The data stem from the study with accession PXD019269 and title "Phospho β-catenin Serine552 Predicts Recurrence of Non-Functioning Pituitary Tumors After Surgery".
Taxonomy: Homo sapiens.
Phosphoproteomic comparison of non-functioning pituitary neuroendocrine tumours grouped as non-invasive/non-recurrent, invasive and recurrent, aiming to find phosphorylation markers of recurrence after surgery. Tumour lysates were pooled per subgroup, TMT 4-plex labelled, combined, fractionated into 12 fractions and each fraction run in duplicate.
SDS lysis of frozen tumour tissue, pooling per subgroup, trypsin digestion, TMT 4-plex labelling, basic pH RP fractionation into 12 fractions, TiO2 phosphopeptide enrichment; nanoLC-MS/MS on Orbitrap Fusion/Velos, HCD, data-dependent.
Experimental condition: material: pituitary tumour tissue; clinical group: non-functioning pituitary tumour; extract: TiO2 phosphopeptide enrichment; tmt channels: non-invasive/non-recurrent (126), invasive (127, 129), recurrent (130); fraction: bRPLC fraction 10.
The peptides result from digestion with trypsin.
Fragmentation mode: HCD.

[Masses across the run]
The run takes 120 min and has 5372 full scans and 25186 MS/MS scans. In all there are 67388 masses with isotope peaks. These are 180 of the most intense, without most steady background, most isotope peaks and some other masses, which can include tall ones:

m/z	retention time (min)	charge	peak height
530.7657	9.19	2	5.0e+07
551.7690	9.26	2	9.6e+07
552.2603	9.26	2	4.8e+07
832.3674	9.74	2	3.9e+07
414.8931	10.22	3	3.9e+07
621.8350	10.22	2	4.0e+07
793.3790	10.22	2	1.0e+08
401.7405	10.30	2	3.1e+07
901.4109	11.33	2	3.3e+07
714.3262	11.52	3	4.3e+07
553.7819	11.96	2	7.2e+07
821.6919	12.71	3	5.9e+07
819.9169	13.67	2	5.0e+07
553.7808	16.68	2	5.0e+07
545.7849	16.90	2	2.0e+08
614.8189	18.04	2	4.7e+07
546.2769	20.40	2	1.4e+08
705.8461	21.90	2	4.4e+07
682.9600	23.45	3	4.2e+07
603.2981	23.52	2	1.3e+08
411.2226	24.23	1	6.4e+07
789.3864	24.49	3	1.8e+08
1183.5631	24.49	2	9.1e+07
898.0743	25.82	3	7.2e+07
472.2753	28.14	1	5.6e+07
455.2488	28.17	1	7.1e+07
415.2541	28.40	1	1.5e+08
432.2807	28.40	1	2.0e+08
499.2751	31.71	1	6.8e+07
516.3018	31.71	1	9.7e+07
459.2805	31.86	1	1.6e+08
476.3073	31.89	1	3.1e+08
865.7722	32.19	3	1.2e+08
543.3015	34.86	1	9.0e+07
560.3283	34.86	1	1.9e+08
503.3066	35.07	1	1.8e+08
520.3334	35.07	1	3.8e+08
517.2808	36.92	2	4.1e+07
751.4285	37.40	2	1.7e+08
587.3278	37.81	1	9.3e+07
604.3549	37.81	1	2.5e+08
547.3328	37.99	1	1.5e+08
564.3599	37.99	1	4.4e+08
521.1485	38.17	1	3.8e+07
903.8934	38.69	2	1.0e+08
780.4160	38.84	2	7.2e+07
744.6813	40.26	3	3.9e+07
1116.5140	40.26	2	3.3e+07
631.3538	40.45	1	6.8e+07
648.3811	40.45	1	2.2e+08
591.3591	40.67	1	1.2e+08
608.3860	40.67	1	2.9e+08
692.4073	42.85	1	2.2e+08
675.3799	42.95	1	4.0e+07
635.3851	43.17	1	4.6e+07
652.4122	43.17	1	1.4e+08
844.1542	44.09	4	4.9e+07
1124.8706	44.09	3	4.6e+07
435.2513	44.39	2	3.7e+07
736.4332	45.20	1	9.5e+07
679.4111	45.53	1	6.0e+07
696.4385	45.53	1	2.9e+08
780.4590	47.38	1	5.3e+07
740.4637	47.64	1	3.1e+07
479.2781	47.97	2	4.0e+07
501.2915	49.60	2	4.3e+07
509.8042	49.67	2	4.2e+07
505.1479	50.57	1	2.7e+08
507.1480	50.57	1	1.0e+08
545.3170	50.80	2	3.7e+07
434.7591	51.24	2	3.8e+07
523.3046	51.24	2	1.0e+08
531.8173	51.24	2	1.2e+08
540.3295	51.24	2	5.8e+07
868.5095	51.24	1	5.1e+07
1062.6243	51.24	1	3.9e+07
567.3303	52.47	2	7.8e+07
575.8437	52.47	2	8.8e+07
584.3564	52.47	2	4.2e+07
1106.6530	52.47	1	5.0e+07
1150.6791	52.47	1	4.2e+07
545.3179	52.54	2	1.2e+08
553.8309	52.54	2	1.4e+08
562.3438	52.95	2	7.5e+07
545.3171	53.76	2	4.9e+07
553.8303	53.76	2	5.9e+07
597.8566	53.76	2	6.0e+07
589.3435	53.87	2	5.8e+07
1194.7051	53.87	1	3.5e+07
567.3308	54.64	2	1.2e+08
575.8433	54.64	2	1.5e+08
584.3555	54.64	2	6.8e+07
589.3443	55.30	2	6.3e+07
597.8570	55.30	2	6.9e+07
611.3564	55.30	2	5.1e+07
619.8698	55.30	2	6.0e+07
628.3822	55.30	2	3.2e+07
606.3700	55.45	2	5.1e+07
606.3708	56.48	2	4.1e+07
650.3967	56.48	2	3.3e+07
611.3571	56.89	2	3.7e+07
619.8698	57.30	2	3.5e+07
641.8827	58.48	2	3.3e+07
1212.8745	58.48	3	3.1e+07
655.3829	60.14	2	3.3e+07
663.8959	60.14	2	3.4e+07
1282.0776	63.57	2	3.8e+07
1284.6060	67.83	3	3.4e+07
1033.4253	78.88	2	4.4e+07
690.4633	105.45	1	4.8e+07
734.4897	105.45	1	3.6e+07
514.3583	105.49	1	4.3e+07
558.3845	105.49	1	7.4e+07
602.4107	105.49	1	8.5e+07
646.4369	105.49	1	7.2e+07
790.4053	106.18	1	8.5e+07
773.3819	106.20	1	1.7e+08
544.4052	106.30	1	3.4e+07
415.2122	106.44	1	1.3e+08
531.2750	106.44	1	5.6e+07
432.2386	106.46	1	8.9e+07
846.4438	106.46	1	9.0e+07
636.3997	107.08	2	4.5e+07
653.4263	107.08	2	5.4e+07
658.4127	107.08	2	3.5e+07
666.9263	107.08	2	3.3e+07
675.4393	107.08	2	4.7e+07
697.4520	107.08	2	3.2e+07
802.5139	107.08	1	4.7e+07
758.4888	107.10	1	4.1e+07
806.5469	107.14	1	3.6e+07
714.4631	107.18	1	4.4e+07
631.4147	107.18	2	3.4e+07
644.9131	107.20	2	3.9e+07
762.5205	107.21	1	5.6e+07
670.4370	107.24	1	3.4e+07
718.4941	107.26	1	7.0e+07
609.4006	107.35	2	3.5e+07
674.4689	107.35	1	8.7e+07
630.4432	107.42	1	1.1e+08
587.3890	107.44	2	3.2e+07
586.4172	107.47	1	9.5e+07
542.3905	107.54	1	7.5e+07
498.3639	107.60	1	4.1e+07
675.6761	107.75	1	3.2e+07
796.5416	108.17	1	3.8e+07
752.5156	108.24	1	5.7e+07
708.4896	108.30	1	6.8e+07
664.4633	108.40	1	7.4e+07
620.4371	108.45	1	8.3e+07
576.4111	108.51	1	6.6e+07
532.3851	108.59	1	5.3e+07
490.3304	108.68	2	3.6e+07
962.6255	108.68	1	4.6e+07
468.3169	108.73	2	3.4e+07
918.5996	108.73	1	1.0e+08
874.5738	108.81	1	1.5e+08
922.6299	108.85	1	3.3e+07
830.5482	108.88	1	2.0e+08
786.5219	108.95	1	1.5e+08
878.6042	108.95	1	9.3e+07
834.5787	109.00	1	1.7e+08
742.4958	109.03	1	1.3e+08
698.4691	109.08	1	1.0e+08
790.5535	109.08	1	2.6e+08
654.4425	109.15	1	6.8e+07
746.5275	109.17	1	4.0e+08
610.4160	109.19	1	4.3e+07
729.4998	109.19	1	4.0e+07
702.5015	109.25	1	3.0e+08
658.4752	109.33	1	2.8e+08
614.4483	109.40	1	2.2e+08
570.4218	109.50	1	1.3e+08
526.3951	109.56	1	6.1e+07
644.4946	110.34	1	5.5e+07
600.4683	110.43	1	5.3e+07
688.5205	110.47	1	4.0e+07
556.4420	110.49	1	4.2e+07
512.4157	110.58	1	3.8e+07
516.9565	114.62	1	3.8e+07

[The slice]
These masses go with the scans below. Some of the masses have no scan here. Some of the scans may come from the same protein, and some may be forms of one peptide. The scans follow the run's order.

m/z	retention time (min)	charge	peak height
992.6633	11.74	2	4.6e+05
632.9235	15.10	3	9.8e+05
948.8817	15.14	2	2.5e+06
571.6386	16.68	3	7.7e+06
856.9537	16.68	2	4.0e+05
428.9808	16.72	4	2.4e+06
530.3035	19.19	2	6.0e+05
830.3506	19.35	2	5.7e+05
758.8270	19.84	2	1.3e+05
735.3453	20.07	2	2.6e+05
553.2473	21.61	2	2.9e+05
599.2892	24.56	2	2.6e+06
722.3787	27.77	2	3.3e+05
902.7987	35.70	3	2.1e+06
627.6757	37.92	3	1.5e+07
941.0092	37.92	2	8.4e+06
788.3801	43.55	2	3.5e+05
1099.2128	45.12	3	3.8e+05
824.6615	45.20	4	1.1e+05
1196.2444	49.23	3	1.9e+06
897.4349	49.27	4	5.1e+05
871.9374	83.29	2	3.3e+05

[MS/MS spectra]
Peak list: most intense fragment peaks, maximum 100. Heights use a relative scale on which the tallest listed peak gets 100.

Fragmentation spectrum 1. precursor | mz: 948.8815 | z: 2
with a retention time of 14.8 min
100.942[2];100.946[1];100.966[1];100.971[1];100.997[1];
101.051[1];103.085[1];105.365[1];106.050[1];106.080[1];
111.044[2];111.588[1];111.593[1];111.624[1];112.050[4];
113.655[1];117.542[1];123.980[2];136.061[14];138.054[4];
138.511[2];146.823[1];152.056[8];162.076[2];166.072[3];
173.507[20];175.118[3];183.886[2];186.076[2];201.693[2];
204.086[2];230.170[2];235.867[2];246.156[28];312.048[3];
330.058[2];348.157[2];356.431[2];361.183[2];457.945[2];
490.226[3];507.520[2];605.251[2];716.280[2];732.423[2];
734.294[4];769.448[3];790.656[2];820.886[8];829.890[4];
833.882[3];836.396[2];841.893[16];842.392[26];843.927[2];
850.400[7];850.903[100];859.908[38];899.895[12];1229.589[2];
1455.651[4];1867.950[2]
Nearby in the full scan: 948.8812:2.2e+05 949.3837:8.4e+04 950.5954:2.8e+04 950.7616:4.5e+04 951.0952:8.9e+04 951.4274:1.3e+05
ID: [+229.1629]-AS[+79.9663]VRGSS[+79.9663]EEDEDAR (confidence 45%); [+229.1629]-ASVRGS[+79.9663]S[+79.9663]EEDEDAR (confidence 45%); [+229.1629]-AS[+79.9663]VRGS[+79.9663]SEEDEDAR (confidence 5%)
The site of the modification is ambiguous.
Source protein: LEM domain-containing protein 2 (LEMD2, Q8NC56)
Peak labels (first sequence): 175.118 is y1 | 246.156 is y2 | 361.183 is y3 | 490.226 is y4 | 605.251 is y5 | 734.294 is y6 | 716.280 is y6-18 | 769.448 is b6-98 | 850.400 is b6-17 | 899.895 is parent-98(2+) | 230.170 is tag ion

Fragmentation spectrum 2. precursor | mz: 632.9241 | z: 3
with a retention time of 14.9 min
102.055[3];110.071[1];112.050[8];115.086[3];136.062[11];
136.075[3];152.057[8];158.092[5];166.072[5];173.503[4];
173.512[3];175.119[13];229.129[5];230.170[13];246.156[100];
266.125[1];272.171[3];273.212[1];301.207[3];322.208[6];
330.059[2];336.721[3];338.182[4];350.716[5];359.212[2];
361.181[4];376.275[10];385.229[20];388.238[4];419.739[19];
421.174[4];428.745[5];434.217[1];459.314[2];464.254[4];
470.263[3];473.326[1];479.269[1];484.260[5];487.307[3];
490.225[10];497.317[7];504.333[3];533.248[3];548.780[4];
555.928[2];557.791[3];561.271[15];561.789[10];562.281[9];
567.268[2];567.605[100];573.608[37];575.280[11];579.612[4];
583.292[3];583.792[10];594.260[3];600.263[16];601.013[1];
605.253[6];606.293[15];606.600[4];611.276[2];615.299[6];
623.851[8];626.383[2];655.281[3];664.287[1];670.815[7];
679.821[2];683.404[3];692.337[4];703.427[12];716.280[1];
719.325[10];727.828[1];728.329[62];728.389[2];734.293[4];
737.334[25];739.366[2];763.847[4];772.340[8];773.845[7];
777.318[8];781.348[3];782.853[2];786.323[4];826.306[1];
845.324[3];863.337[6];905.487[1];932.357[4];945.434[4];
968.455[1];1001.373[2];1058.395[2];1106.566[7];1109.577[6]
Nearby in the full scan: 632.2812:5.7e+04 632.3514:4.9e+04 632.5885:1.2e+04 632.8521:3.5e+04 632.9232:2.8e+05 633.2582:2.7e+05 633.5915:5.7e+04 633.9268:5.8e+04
ID: [+229.1629]-ASVRGS[+79.9663]S[+79.9663]EEDEDAR (confidence 99%)
Source protein: LEM domain-containing protein 2 (LEMD2, Q8NC56)
Peak labels: 175.119 is y1 | 246.156 is y2 | 361.181 is y3 | 490.225 is y4 | 605.253 is y5 | 734.293 is y6 | 863.337 is y7 | 301.207 is b1 | 388.238 is b2 | 487.307 is b3 | 322.208 is b4(2+) | 350.716 is b5(2+) | 434.217 is b6(2+) | 826.306 is b12(2+) | 158.092 is y1-17 | 229.129 is y2-17 | 716.280 is y6-18 | 845.324 is y7-18 | 932.357 is y8-98 | 626.383 is b4-17 | 683.404 is b5-17 | 385.229 is b6-98(2+) | 533.248 is b8-98(2+) | 655.281 is b10-98(2+) | 777.318 is b12-98(2+) | 273.212 is a1 | 459.314 is a3 | 600.263 is parent-98(3+) | 102.055 is Imm-E | 230.170 is tag ion

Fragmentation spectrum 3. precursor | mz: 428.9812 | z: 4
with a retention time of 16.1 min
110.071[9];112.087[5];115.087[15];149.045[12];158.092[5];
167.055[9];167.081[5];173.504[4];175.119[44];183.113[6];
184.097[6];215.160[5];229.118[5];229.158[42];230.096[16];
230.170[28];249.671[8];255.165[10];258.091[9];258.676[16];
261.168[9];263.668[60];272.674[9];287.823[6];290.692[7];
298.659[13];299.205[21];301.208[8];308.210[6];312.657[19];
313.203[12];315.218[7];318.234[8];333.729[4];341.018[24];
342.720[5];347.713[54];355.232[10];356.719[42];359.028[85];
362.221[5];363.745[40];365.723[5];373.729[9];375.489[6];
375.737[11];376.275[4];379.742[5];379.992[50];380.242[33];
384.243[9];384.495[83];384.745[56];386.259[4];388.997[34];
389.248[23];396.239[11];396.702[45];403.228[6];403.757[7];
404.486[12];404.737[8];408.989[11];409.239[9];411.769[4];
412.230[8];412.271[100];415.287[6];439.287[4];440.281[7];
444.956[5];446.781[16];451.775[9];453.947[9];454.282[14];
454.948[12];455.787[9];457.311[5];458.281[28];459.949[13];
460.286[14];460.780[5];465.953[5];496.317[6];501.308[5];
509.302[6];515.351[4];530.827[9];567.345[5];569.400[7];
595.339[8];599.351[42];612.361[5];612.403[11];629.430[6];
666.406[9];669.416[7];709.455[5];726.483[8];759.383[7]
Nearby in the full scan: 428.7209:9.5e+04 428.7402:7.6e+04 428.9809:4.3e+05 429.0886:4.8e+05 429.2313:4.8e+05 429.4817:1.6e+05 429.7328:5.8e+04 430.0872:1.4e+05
ID: [+229.1629]-ARS[+79.9663]VS[+79.9663]PPPK[+229.1629]R (confidence 99%)
Source protein: Serine/arginine-rich splicing factor 6 (SRSF6, Q13247)
Peak labels: 175.119 is y1 | 629.430 is y3 | 315.218 is y3(2+) | 726.483 is y4 | 363.745 is y4(2+) | 412.271 is y5(2+) | 301.208 is b1 | 457.311 is b2 | 229.158 is b2(2+) | 312.657 is b3(2+) | 158.092 is y1-17 | 515.351 is y2-17 | 612.403 is y3-17 | 709.455 is y4-17 | 355.232 is y4-17(2+) | 403.757 is y5-17(2+) | 446.781 is y6-98(2+) | 496.317 is y7-98(2+) | 440.281 is b2-17 | 263.668 is b3-98(2+) | 313.203 is b4-98(2+) | 396.702 is b5-98(2+) | 404.486 is parent-98(4+) | 112.087 is Imm-R-17 | 230.170 is tag ion | 404.737 is parent-98(4+) isotope

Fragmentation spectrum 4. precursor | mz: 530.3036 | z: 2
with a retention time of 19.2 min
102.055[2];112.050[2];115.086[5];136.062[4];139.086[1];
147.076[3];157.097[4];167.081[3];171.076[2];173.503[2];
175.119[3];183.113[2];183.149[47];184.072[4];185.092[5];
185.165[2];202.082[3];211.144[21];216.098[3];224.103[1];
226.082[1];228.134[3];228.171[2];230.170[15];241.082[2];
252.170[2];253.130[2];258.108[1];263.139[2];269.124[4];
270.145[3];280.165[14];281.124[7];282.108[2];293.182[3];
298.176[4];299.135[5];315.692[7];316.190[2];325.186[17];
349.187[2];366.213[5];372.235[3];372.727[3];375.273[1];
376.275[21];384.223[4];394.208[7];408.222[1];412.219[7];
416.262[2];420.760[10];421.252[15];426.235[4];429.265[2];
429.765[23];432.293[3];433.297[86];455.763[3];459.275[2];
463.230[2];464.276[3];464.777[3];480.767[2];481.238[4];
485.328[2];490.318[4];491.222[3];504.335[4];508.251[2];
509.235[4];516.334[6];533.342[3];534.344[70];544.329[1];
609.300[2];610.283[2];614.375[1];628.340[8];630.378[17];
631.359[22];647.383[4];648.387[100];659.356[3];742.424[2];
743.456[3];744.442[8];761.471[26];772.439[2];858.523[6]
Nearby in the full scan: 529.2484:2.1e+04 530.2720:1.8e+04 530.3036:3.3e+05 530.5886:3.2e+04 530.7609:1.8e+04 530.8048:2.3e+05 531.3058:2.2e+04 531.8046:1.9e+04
ID: GGSPLNTGK[+229.1629] (confidence 99%)
Source protein: Collagen alpha-3(VI) chain (COL6A3, P12111)
Peak labels: 376.275 is y1 | 433.297 is y2 | 534.344 is y3 | 648.387 is y4 | 761.471 is y5 | 858.523 is y6 | 429.765 is y6(2+) | 202.082 is b3 | 299.135 is b4 | 412.219 is b5 | 516.334 is y3-18 | 630.378 is y4-18 | 631.359 is y4-17 | 315.692 is y4-18(2+) | 743.456 is y5-18 | 744.442 is y5-17 | 372.235 is y5-18(2+) | 372.727 is y5-17(2+) | 420.760 is y6-18(2+) | 421.252 is y6-17(2+) | 464.276 is y7-18(2+) | 184.072 is b3-18 | 281.124 is b4-18 | 394.208 is b5-18 | 508.251 is b6-18 | 509.235 is b6-17 | 609.300 is b7-18 | 610.283 is b7-17 | 384.223 is a5 | 157.097 is SP-28 internal | 167.081 is SP-18 internal | 183.149 is PL-28 internal | 185.092 is SP internal | 211.144 is PL internal | 216.098 is NT internal | 228.134 is LN internal | 280.165 is SPL-18 internal | 298.176 is SPL internal | 325.186 is PLN internal | 426.235 is PLNT internal | 230.170 is tag ion | 464.777 is y7-18(2+) isotope

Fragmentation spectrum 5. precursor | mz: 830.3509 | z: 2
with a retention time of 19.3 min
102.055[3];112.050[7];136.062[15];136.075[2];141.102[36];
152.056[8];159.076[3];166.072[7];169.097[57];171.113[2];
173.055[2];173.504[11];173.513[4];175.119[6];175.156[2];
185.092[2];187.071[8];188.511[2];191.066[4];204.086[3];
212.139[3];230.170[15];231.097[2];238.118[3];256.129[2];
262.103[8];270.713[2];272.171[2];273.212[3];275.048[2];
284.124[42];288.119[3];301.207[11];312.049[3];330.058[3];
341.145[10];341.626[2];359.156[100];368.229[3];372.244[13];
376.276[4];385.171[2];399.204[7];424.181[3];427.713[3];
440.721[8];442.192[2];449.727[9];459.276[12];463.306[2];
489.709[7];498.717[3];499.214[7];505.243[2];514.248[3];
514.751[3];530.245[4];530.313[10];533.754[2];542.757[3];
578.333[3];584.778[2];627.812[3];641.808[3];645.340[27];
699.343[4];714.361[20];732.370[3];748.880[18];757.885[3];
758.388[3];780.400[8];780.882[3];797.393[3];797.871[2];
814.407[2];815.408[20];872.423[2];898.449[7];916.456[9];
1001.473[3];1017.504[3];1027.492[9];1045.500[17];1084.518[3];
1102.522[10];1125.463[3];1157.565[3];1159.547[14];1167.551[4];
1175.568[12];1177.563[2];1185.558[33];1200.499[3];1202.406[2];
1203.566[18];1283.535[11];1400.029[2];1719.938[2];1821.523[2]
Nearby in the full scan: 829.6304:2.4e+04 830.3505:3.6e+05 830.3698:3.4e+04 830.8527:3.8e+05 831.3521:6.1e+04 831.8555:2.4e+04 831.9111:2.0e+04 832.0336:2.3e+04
ID: [+229.1629]-AASADST[+79.9663]TEGTPADG (confidence 70%); [+229.1629]-AASADS[+79.9663]TTEGTPADG (confidence 15%); [+229.1629]-AASADSTT[+79.9663]EGTPADG (confidence 15%)
The site of the modification is ambiguous.
Source protein: Core histone macro-H2A.1 (MACROH2A1, O75367)
Peak labels (first sequence): 191.066 is y2 | 262.103 is y3 | 359.156 is y4 | 301.207 is b1 | 372.244 is b2 | 459.276 is b3 | 530.313 is b4 | 645.340 is b5 | 732.370 is b6 | 1200.499 is b10 | 173.055 is y2-18 | 341.145 is y4-18 | 442.192 is y5-18 | 499.214 is y6-18 | 714.361 is b6-18 | 815.408 is b7-98 | 916.456 is b8-98 | 1045.500 is b9-98 | 1125.463 is b9-18 | 1102.522 is b10-98 | 1203.566 is b11-98 | 1283.535 is b11-18 | 273.212 is a1 | 238.118 is GTP-18 internal | 256.129 is GTP internal | 284.124 is PAD internal | 288.119 is TEG internal | 385.171 is EGTP internal | 102.055 is Imm-E | 230.170 is tag ion

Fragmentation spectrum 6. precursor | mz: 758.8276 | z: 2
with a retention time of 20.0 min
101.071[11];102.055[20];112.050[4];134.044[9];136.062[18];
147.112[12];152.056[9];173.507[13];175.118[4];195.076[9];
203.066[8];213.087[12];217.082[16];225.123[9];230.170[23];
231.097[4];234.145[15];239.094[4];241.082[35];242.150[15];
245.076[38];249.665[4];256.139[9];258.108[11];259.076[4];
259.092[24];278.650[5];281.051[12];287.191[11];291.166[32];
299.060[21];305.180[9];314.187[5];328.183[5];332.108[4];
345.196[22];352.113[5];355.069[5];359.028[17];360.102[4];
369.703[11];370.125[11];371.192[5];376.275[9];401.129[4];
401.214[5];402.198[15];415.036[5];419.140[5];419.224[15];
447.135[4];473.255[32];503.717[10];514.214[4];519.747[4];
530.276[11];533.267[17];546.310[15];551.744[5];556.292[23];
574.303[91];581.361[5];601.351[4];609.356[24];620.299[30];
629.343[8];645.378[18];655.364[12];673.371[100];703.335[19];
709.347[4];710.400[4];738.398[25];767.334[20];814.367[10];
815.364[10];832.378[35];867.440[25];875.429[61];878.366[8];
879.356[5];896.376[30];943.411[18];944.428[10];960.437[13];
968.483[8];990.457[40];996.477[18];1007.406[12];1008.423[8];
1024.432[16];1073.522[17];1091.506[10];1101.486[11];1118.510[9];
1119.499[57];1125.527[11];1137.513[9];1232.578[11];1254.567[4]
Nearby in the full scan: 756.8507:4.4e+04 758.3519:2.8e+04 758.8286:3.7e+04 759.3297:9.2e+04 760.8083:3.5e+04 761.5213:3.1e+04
ID: [+229.1629]-GPPQEEEEEED (confidence 90%)
Source protein: Hepatoma-derived growth factor (HDGF, P51858)
Peak labels: 134.044 is y1 | 287.191 is b1 | 609.356 is b4 | 738.398 is b5 | 867.440 is b6 | 996.477 is b7 | 1125.527 is b8 | 1254.567 is b9 | 245.076 is y2-18 | 581.361 is a4 | 710.400 is a5 | 968.483 is a7 | 101.071 is Imm-Q | 102.055 is Imm-E | 230.170 is tag ion

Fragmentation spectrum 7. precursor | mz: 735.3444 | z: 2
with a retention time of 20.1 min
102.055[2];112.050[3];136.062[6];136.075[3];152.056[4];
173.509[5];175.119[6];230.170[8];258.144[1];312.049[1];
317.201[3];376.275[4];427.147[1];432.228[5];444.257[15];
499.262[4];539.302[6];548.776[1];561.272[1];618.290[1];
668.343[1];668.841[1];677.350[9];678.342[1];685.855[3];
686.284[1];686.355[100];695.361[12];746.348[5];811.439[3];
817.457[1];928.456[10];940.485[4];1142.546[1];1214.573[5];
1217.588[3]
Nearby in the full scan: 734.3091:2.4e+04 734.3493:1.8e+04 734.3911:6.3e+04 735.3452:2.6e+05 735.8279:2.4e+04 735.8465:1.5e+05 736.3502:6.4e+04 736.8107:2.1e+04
ID: [+229.1629]-SDEGQLS[+79.9663]PATR (confidence 99%)
Source protein: Plectin (PLEC, Q15149)
Peak labels: 175.119 is y1 | 444.257 is y4 | 317.201 is b1 | 432.228 is b2 | 561.272 is b3 | 618.290 is b4 | 746.348 is b5 | 811.439 is y8-98 | 940.485 is y9-98 | 928.456 is b7-98 | 686.355 is parent-98(2+) | 102.055 is Imm-E | 230.170 is tag ion

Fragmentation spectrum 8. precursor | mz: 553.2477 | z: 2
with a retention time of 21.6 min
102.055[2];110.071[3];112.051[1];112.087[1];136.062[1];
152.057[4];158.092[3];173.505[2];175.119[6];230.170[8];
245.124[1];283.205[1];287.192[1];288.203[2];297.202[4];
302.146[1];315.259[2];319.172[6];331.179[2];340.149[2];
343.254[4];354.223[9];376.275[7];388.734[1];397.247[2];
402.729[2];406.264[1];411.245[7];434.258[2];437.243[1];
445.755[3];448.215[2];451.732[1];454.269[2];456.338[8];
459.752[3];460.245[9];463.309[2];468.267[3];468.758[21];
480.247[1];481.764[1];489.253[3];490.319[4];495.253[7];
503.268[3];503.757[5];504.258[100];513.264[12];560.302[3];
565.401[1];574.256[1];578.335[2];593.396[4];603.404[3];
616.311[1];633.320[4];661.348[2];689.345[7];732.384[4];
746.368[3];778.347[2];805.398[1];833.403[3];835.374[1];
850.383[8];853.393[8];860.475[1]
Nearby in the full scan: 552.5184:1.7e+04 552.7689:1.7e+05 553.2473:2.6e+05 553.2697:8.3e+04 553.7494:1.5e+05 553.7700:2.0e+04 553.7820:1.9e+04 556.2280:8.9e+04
ID: [+229.1629]-GFGS[+79.9663]EGSR (confidence 99%)
Source protein: a variant or close relative of RNA-binding protein 8A (RBM8A, Q9Y5S9)
Peak labels: 175.119 is y1 | 319.172 is y3 | 448.215 is y4 | 287.192 is b1 | 434.258 is b2 | 158.092 is y1-17 | 245.124 is y2-17 | 302.146 is y3-17 | 574.256 is y6-98 | 560.302 is b4-98 | 689.345 is b5-98 | 746.368 is b6-98 | 833.403 is b7-98 | 406.264 is a2 | 504.258 is parent-98(2+) | 102.055 is Imm-E | 112.087 is Imm-R-17 | 230.170 is tag ion

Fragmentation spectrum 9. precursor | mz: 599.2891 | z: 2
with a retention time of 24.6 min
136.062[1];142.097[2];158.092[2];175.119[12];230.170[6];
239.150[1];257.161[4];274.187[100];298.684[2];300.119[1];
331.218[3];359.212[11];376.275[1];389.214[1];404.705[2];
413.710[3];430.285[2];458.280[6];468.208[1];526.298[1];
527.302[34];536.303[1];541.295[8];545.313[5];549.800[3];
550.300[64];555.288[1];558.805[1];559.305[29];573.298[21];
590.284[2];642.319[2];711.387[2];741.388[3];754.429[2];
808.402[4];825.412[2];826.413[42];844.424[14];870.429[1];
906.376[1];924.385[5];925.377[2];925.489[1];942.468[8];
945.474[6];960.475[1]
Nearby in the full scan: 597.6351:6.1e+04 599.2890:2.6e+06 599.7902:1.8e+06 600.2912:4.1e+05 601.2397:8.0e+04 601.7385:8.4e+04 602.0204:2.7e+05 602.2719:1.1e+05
ID: [+229.1629]-EVS[+79.9663]PSDVR (confidence 95%)
Source protein: Protein ELYS (AHCTF1, Q8WYP5)
Peak labels: 175.119 is y1 | 274.187 is y2 | 389.214 is y3 | 573.298 is y5 | 359.212 is b1 | 458.280 is b2 | 924.385 is b6 | 158.092 is y1-17 | 257.161 is y2-17 | 555.288 is y5-18 | 642.319 is y6-98 | 741.388 is y7-98 | 527.302 is b3-98 | 711.387 is b5-98 | 826.413 is b6-98 | 906.376 is b6-18 | 925.489 is b7-98 | 331.218 is a1 | 430.285 is a2 | 550.300 is parent-98(2+) | 590.284 is parent-18(2+) | 300.119 is PSD internal | 230.170 is tag ion

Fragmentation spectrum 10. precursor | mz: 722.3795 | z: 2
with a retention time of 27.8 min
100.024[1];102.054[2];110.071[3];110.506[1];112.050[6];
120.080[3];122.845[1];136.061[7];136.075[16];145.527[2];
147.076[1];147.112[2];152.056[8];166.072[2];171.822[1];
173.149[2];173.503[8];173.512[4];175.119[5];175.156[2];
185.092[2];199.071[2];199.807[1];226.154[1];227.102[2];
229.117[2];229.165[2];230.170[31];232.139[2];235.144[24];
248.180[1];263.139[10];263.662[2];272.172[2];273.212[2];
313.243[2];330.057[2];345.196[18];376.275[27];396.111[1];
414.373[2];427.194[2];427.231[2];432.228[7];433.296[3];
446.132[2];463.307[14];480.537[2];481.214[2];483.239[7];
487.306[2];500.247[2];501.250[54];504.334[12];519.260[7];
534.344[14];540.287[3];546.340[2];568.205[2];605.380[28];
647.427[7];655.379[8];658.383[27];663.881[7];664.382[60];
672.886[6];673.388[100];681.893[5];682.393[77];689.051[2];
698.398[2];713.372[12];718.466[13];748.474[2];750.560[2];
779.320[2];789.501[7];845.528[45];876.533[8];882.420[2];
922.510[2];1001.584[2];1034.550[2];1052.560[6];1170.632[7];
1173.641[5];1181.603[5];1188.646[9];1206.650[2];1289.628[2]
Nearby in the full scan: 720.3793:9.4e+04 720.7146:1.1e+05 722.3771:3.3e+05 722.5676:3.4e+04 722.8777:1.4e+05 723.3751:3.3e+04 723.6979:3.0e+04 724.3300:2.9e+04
ID: [+229.1629]-DSS[+79.9663]PTLASK[+229.1629] (confidence 99%)
Source protein: Signal-induced proliferation-associated 1-like protein 1 (SIPA1L1, O43166)
Peak labels: 376.275 is y1 | 463.307 is y2 | 534.344 is y3 | 647.427 is y4 | 748.474 is y5 | 845.528 is y6 | 345.196 is b1 | 432.228 is b2 | 1001.584 is y8-98 | 501.250 is b3-98 | 779.320 is b5-18 | 673.388 is parent-98(2+) | 713.372 is parent-18(2+) | 230.170 is tag ion

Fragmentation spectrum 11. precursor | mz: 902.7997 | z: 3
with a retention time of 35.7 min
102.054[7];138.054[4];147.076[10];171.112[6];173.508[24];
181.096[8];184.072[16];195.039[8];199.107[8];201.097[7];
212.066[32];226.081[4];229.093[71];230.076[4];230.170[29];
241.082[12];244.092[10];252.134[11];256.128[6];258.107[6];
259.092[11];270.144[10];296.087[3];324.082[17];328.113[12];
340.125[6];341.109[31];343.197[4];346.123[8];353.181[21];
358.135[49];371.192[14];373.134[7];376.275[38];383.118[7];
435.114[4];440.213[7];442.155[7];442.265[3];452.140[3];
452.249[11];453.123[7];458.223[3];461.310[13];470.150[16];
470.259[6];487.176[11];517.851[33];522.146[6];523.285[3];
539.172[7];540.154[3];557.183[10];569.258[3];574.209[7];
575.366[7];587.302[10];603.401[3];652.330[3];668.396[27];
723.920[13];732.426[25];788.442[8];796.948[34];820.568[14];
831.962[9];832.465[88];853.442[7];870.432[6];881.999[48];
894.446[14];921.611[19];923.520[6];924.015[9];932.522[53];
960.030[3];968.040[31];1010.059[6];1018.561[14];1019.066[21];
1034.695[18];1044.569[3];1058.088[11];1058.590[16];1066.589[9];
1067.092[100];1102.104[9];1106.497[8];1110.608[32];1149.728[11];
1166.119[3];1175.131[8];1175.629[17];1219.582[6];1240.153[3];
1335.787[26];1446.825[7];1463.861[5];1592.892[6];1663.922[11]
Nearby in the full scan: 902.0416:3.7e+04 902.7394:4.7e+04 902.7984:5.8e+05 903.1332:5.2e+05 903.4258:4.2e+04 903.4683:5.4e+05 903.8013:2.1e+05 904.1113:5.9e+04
ID: NNEESPTATVAEQGEDITSK[+229.1629]K[+229.1629] (confidence 99%)
Source protein: Peptidyl-prolyl cis-trans isomerase FKBP5 (FKBP5, Q13451)
Peak labels: 376.275 is y1 | 820.568 is y3 | 921.611 is y4 | 461.310 is y4(2+) | 1034.695 is y5 | 517.851 is y5(2+) | 1149.728 is y6 | 575.366 is y6(2+) | 1335.787 is y8 | 668.396 is y8(2+) | 732.426 is y9(2+) | 1592.892 is y10 | 796.948 is y10(2+) | 1663.922 is y11 | 832.465 is y11(2+) | 881.999 is y12(2+) | 932.522 is y13(2+) | 968.040 is y14(2+) | 1018.561 is y15(2+) | 1067.092 is y16(2+) | 1110.608 is y17(2+) | 1175.131 is y18(2+) | 229.093 is b2 | 358.135 is b3 | 487.176 is b4 | 574.209 is b5 | 1446.825 is y9-17 | 923.520 is y13-18(2+) | 924.015 is y13-17(2+) | 1010.059 is y15-17(2+) | 1058.088 is y16-18(2+) | 1102.104 is y17-17(2+) | 1166.119 is y18-18(2+) | 212.066 is b2-17 | 340.125 is b3-18 | 341.109 is b3-17 | 470.150 is b4-17 | 557.183 is b5-17 | 201.097 is a2 | 171.112 is VA internal | 181.096 is PT-18 internal | 199.107 is PT internal | 226.081 is NE-18 internal | 241.082 is EE-18 internal | 244.092 is NE internal | 252.134 is PTA-18 internal | 258.107 is EQ internal | 259.092 is EE internal | 270.144 is PTA internal | 328.113 is EES-18 internal | 343.197 is ATVA internal | 346.123 is EES internal | 371.192 is PTAT internal | 373.134 is NEE internal | 470.259 is PTATV internal | 102.054 is Imm-E | 230.170 is tag ion | 1019.066 is y15(2+) isotope | 1058.590 is y16-18(2+) isotope | 1175.629 is y18(2+) isotope

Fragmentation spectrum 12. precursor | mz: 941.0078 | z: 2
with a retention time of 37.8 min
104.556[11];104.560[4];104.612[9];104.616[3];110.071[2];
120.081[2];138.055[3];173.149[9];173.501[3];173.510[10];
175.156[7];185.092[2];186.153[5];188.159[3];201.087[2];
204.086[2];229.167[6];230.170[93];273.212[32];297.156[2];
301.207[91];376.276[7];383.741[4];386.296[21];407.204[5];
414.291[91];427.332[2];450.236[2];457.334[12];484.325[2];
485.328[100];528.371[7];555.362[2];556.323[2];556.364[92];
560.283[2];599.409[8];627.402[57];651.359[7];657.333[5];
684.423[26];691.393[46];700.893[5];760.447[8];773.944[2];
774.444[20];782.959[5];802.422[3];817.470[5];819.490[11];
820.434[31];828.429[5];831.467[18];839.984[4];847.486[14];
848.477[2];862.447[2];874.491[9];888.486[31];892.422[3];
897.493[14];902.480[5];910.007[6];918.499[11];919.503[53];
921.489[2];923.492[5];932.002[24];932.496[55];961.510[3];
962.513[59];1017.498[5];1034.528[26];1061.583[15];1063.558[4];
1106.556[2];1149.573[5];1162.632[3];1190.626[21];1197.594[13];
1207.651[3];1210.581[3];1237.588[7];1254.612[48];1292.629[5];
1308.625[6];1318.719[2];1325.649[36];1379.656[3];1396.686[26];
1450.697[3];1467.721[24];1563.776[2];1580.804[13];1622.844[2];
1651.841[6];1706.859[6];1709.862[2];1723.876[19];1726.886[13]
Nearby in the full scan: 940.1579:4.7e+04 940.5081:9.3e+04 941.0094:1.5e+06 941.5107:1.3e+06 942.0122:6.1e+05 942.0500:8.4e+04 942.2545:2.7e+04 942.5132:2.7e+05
ID: [+229.1629]-ALAAAGYDVEK[+229.1629]NNS (confidence 99%)
Source protein: Histone H1.4 (H1-4, P10412) (or a close relative)
Peak labels: 691.393 is y4 | 820.434 is y5 | 919.503 is y6 | 1034.528 is y7 | 1197.594 is y8 | 1254.612 is y9 | 1325.649 is y10 | 1396.686 is y11 | 1467.721 is y12 | 1580.804 is y13 | 301.207 is b1 | 414.291 is b2 | 485.328 is b3 | 556.364 is b4 | 627.402 is b5 | 684.423 is b6 | 847.486 is b7 | 962.513 is b8 | 1061.583 is b9 | 1190.626 is b10 | 774.444 is b11(2+) | 831.467 is b12(2+) | 888.486 is b13(2+) | 802.422 is y5-18 | 902.480 is y6-17 | 1017.498 is y7-17 | 1237.588 is y9-17 | 1308.625 is y10-17 | 1379.656 is y11-17 | 1450.697 is y12-17 | 1563.776 is y13-17 | 273.212 is a1 | 386.296 is a2 | 457.334 is a3 | 528.371 is a4 | 599.409 is a5 | 819.490 is a7 | 1162.632 is a10 | 932.002 is parent-18(2+) | 932.496 is parent-17(2+) | 230.170 is tag ion

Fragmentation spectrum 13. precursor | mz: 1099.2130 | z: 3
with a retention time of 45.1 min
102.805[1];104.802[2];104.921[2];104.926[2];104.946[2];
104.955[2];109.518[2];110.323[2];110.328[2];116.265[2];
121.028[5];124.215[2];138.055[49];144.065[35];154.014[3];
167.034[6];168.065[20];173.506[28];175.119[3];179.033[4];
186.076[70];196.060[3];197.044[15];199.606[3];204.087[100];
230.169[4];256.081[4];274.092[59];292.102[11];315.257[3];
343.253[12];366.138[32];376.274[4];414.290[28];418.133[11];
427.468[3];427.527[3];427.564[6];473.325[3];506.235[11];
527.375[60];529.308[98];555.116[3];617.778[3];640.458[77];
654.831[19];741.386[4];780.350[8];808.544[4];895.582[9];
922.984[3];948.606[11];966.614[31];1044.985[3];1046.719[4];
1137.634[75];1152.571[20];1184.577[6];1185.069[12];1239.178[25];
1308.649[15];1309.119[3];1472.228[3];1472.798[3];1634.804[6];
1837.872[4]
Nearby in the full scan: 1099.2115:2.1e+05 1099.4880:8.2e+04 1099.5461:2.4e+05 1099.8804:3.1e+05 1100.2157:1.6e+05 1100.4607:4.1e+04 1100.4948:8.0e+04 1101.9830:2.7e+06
ID: [+229.1629]-LAILPASAPPATSNPDPAVSR plus O-linked sugar of composition HexNAc2Hex2NeuAc1 (+1021.360 Da), site not determined (confidence 90%)
Source protein: Inter-alpha-trypsin inhibitor heavy chain H4 (ITIH4, Q14624)
Peak labels: 175.119 is y1 | 529.308 is y5 | 741.386 is y7 | 1308.649 is y13 | 654.831 is y13(2+) | 1634.804 is y17 | 343.253 is b1 | 414.290 is b2 | 527.375 is b3 | 640.458 is b4 | 808.544 is b6 | 895.582 is b7 | 966.614 is b8 | 948.606 is b8-18 | 315.257 is a1 | 138.055 is HexNAc fragment oxonium | 144.065 is HexNAc fragment oxonium | 168.065 is HexNAc-2H2O oxonium | 186.076 is HexNAc-H2O oxonium | 204.087 is HexNAc oxonium | 274.092 is NeuAc-H2O oxonium | 292.102 is NeuAc oxonium | 366.138 is HexHexNAc oxonium | 1137.634 is Y0(2+) | 1239.178 is Y1(2+) | 230.169 is tag ion

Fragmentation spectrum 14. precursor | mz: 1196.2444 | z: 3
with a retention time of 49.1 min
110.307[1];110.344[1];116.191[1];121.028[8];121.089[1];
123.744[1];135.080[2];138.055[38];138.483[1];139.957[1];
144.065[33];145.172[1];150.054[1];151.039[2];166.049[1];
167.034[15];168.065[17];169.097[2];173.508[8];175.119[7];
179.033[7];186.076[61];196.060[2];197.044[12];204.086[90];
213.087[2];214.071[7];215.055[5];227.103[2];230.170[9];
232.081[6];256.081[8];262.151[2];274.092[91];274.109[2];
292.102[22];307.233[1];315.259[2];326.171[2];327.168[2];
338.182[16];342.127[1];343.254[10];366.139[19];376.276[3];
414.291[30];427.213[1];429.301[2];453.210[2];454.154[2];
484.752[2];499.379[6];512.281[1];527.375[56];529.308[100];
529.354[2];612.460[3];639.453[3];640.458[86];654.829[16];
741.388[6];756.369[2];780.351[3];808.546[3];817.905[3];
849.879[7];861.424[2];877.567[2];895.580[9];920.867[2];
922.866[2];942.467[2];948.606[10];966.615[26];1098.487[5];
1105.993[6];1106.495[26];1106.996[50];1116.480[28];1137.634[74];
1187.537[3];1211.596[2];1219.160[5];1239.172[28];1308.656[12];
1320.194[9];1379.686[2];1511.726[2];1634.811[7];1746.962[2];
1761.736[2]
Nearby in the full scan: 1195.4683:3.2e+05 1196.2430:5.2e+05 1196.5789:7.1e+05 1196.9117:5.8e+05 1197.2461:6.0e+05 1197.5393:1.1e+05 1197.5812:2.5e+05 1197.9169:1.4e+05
ID: [+229.1629]-LAILPASAPPATSNPDPAVSR + O-linked sugar of composition HexNAc2Hex2NeuAc2 (+1312.455 Da) (site open) (confidence 90%)
Source protein: Inter-alpha-trypsin inhibitor heavy chain H4 (ITIH4, Q14624)
Peak labels: 175.119 is y1 | 262.151 is y2 | 529.308 is y5 | 741.388 is y7 | 942.467 is y9 | 1211.596 is y12 | 1308.656 is y13 | 654.829 is y13(2+) | 1379.686 is y14 | 1634.811 is y17 | 817.905 is y17(2+) | 343.254 is b1 | 414.291 is b2 | 527.375 is b3 | 640.458 is b4 | 808.546 is b6 | 895.580 is b7 | 966.615 is b8 | 512.281 is y5-17 | 877.567 is b7-18 | 948.606 is b8-18 | 315.259 is a1 | 499.379 is a3 | 612.460 is a4 | 138.055 is HexNAc fragment oxonium | 144.065 is HexNAc fragment oxonium | 168.065 is HexNAc-2H2O oxonium | 186.076 is HexNAc-H2O oxonium | 204.086 is HexNAc oxonium | 274.092 is NeuAc-H2O oxonium | 292.102 is NeuAc oxonium | 366.139 is HexHexNAc oxonium | 1137.634 is Y0(2+) | 1239.172 is Y1(2+) | 169.097 is PA internal | 213.087 is PD internal | 327.168 is PASA internal | 230.170 is tag ion

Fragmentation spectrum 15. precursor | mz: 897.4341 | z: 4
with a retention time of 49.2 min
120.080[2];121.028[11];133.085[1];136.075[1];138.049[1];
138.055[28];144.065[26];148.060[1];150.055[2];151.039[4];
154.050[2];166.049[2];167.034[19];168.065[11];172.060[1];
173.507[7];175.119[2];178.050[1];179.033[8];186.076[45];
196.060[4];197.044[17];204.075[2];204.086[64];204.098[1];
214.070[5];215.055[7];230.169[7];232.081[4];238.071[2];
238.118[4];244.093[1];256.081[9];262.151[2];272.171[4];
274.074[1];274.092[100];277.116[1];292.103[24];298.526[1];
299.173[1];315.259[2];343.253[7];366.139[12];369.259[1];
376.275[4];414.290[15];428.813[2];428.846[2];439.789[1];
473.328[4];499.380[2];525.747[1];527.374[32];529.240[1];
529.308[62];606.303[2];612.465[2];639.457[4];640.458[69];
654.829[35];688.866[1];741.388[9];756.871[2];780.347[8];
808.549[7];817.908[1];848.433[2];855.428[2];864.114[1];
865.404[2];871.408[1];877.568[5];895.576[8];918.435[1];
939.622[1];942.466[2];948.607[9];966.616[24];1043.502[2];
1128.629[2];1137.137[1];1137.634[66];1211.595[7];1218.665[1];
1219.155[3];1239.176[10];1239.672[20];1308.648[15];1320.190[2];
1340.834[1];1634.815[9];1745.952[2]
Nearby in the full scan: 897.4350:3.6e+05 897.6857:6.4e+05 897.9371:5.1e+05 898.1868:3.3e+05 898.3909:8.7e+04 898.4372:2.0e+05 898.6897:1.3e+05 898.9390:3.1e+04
ID: [+229.1629]-LAILPASAPPATSNPDPAVSR, carrying O-linked sugar of composition HexNAc2Hex2NeuAc2 (+1312.455 Da) at an undetermined site (confidence 90%)
Source protein: Inter-alpha-trypsin inhibitor heavy chain H4 (ITIH4, Q14624)
Peak labels: 175.119 is y1 | 262.151 is y2 | 529.308 is y5 | 741.388 is y7 | 855.428 is y8 | 942.466 is y9 | 1043.502 is y10 | 1211.595 is y12 | 606.303 is y12(2+) | 1308.648 is y13 | 654.829 is y13(2+) | 1634.815 is y17 | 817.908 is y17(2+) | 343.253 is b1 | 414.290 is b2 | 527.374 is b3 | 640.458 is b4 | 808.549 is b6 | 895.576 is b7 | 966.616 is b8 | 1745.952 is b16 | 877.568 is b7-18 | 948.607 is b8-18 | 315.259 is a1 | 499.380 is a3 | 612.465 is a4 | 138.055 is HexNAc fragment oxonium | 144.065 is HexNAc fragment oxonium | 168.065 is HexNAc-2H2O oxonium | 186.076 is HexNAc-H2O oxonium | 204.086 is HexNAc oxonium | 274.092 is NeuAc-H2O oxonium | 292.103 is NeuAc oxonium | 366.139 is HexHexNAc oxonium | 1137.634 is Y0(2+) | 1239.176 is Y1(2+) | 230.169 is tag ion | 1239.672 is Y1(2+) isotope

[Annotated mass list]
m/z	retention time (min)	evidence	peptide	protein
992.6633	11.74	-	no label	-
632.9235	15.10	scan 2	[+229.1629]-ASVRGS[+79.9663]S[+79.9663]EEDEDAR	LEMD2
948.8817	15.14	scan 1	[+229.1629]-AS[+79.9663]VRGSS[+79.9663]EEDEDAR (site uncertain)	LEMD2
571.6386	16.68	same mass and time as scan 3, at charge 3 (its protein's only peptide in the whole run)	[+229.1629]-ARS[+79.9663]VS[+79.9663]PPPK[+229.1629]R	SRSF6 (rests on one peptide)
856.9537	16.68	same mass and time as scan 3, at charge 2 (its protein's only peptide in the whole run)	[+229.1629]-ARS[+79.9663]VS[+79.9663]PPPK[+229.1629]R	SRSF6 (rests on one peptide)
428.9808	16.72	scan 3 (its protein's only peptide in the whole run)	[+229.1629]-ARS[+79.9663]VS[+79.9663]PPPK[+229.1629]R	SRSF6 (rests on one peptide)
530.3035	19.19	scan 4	GGSPLNTGK[+229.1629]	COL6A3
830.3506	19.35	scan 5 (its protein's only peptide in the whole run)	[+229.1629]-AASADST[+79.9663]TEGTPADG (site uncertain)	MACROH2A1 (rests on one peptide)
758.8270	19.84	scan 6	[+229.1629]-GPPQEEEEEED	HDGF
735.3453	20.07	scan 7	[+229.1629]-SDEGQLS[+79.9663]PATR	PLEC
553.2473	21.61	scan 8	[+229.1629]-GFGS[+79.9663]EGSR	a variant or close relative of RBM8A
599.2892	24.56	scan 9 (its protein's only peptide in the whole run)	[+229.1629]-EVS[+79.9663]PSDVR	AHCTF1 (rests on one peptide)
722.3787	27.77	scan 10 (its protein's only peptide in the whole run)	[+229.1629]-DSS[+79.9663]PTLASK[+229.1629]	SIPA1L1 (rests on one peptide)
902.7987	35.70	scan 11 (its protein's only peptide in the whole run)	NNEESPTATVAEQGEDITSK[+229.1629]K[+229.1629]	FKBP5 (rests on one peptide)
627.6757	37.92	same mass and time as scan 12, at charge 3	[+229.1629]-ALAAAGYDVEK[+229.1629]NNS	H1-4 (or a close relative)
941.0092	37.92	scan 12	[+229.1629]-ALAAAGYDVEK[+229.1629]NNS	H1-4 (or a close relative)
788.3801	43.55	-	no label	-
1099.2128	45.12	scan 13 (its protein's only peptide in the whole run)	[+229.1629]-LAILPASAPPATSNPDPAVSR with O-linked sugar of composition HexNAc2Hex2NeuAc1 (+1021.360 Da) (unlocalised)	ITIH4 (rests on one peptide)
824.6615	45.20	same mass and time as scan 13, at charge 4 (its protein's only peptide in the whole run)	[+229.1629]-LAILPASAPPATSNPDPAVSR, carrying O-linked sugar of composition HexNAc2Hex2NeuAc1 (+1021.360 Da) at an undetermined site	ITIH4 (rests on one peptide)
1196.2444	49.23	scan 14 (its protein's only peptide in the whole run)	[+229.1629]-LAILPASAPPATSNPDPAVSR with O-linked sugar of composition HexNAc2Hex2NeuAc2 (+1312.455 Da); the site is not settled	ITIH4 (rests on one peptide)
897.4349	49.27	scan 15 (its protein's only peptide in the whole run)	[+229.1629]-LAILPASAPPATSNPDPAVSR with O-linked sugar of composition HexNAc2Hex2NeuAc2 (+1312.455 Da); the site is not settled	ITIH4 (rests on one peptide)
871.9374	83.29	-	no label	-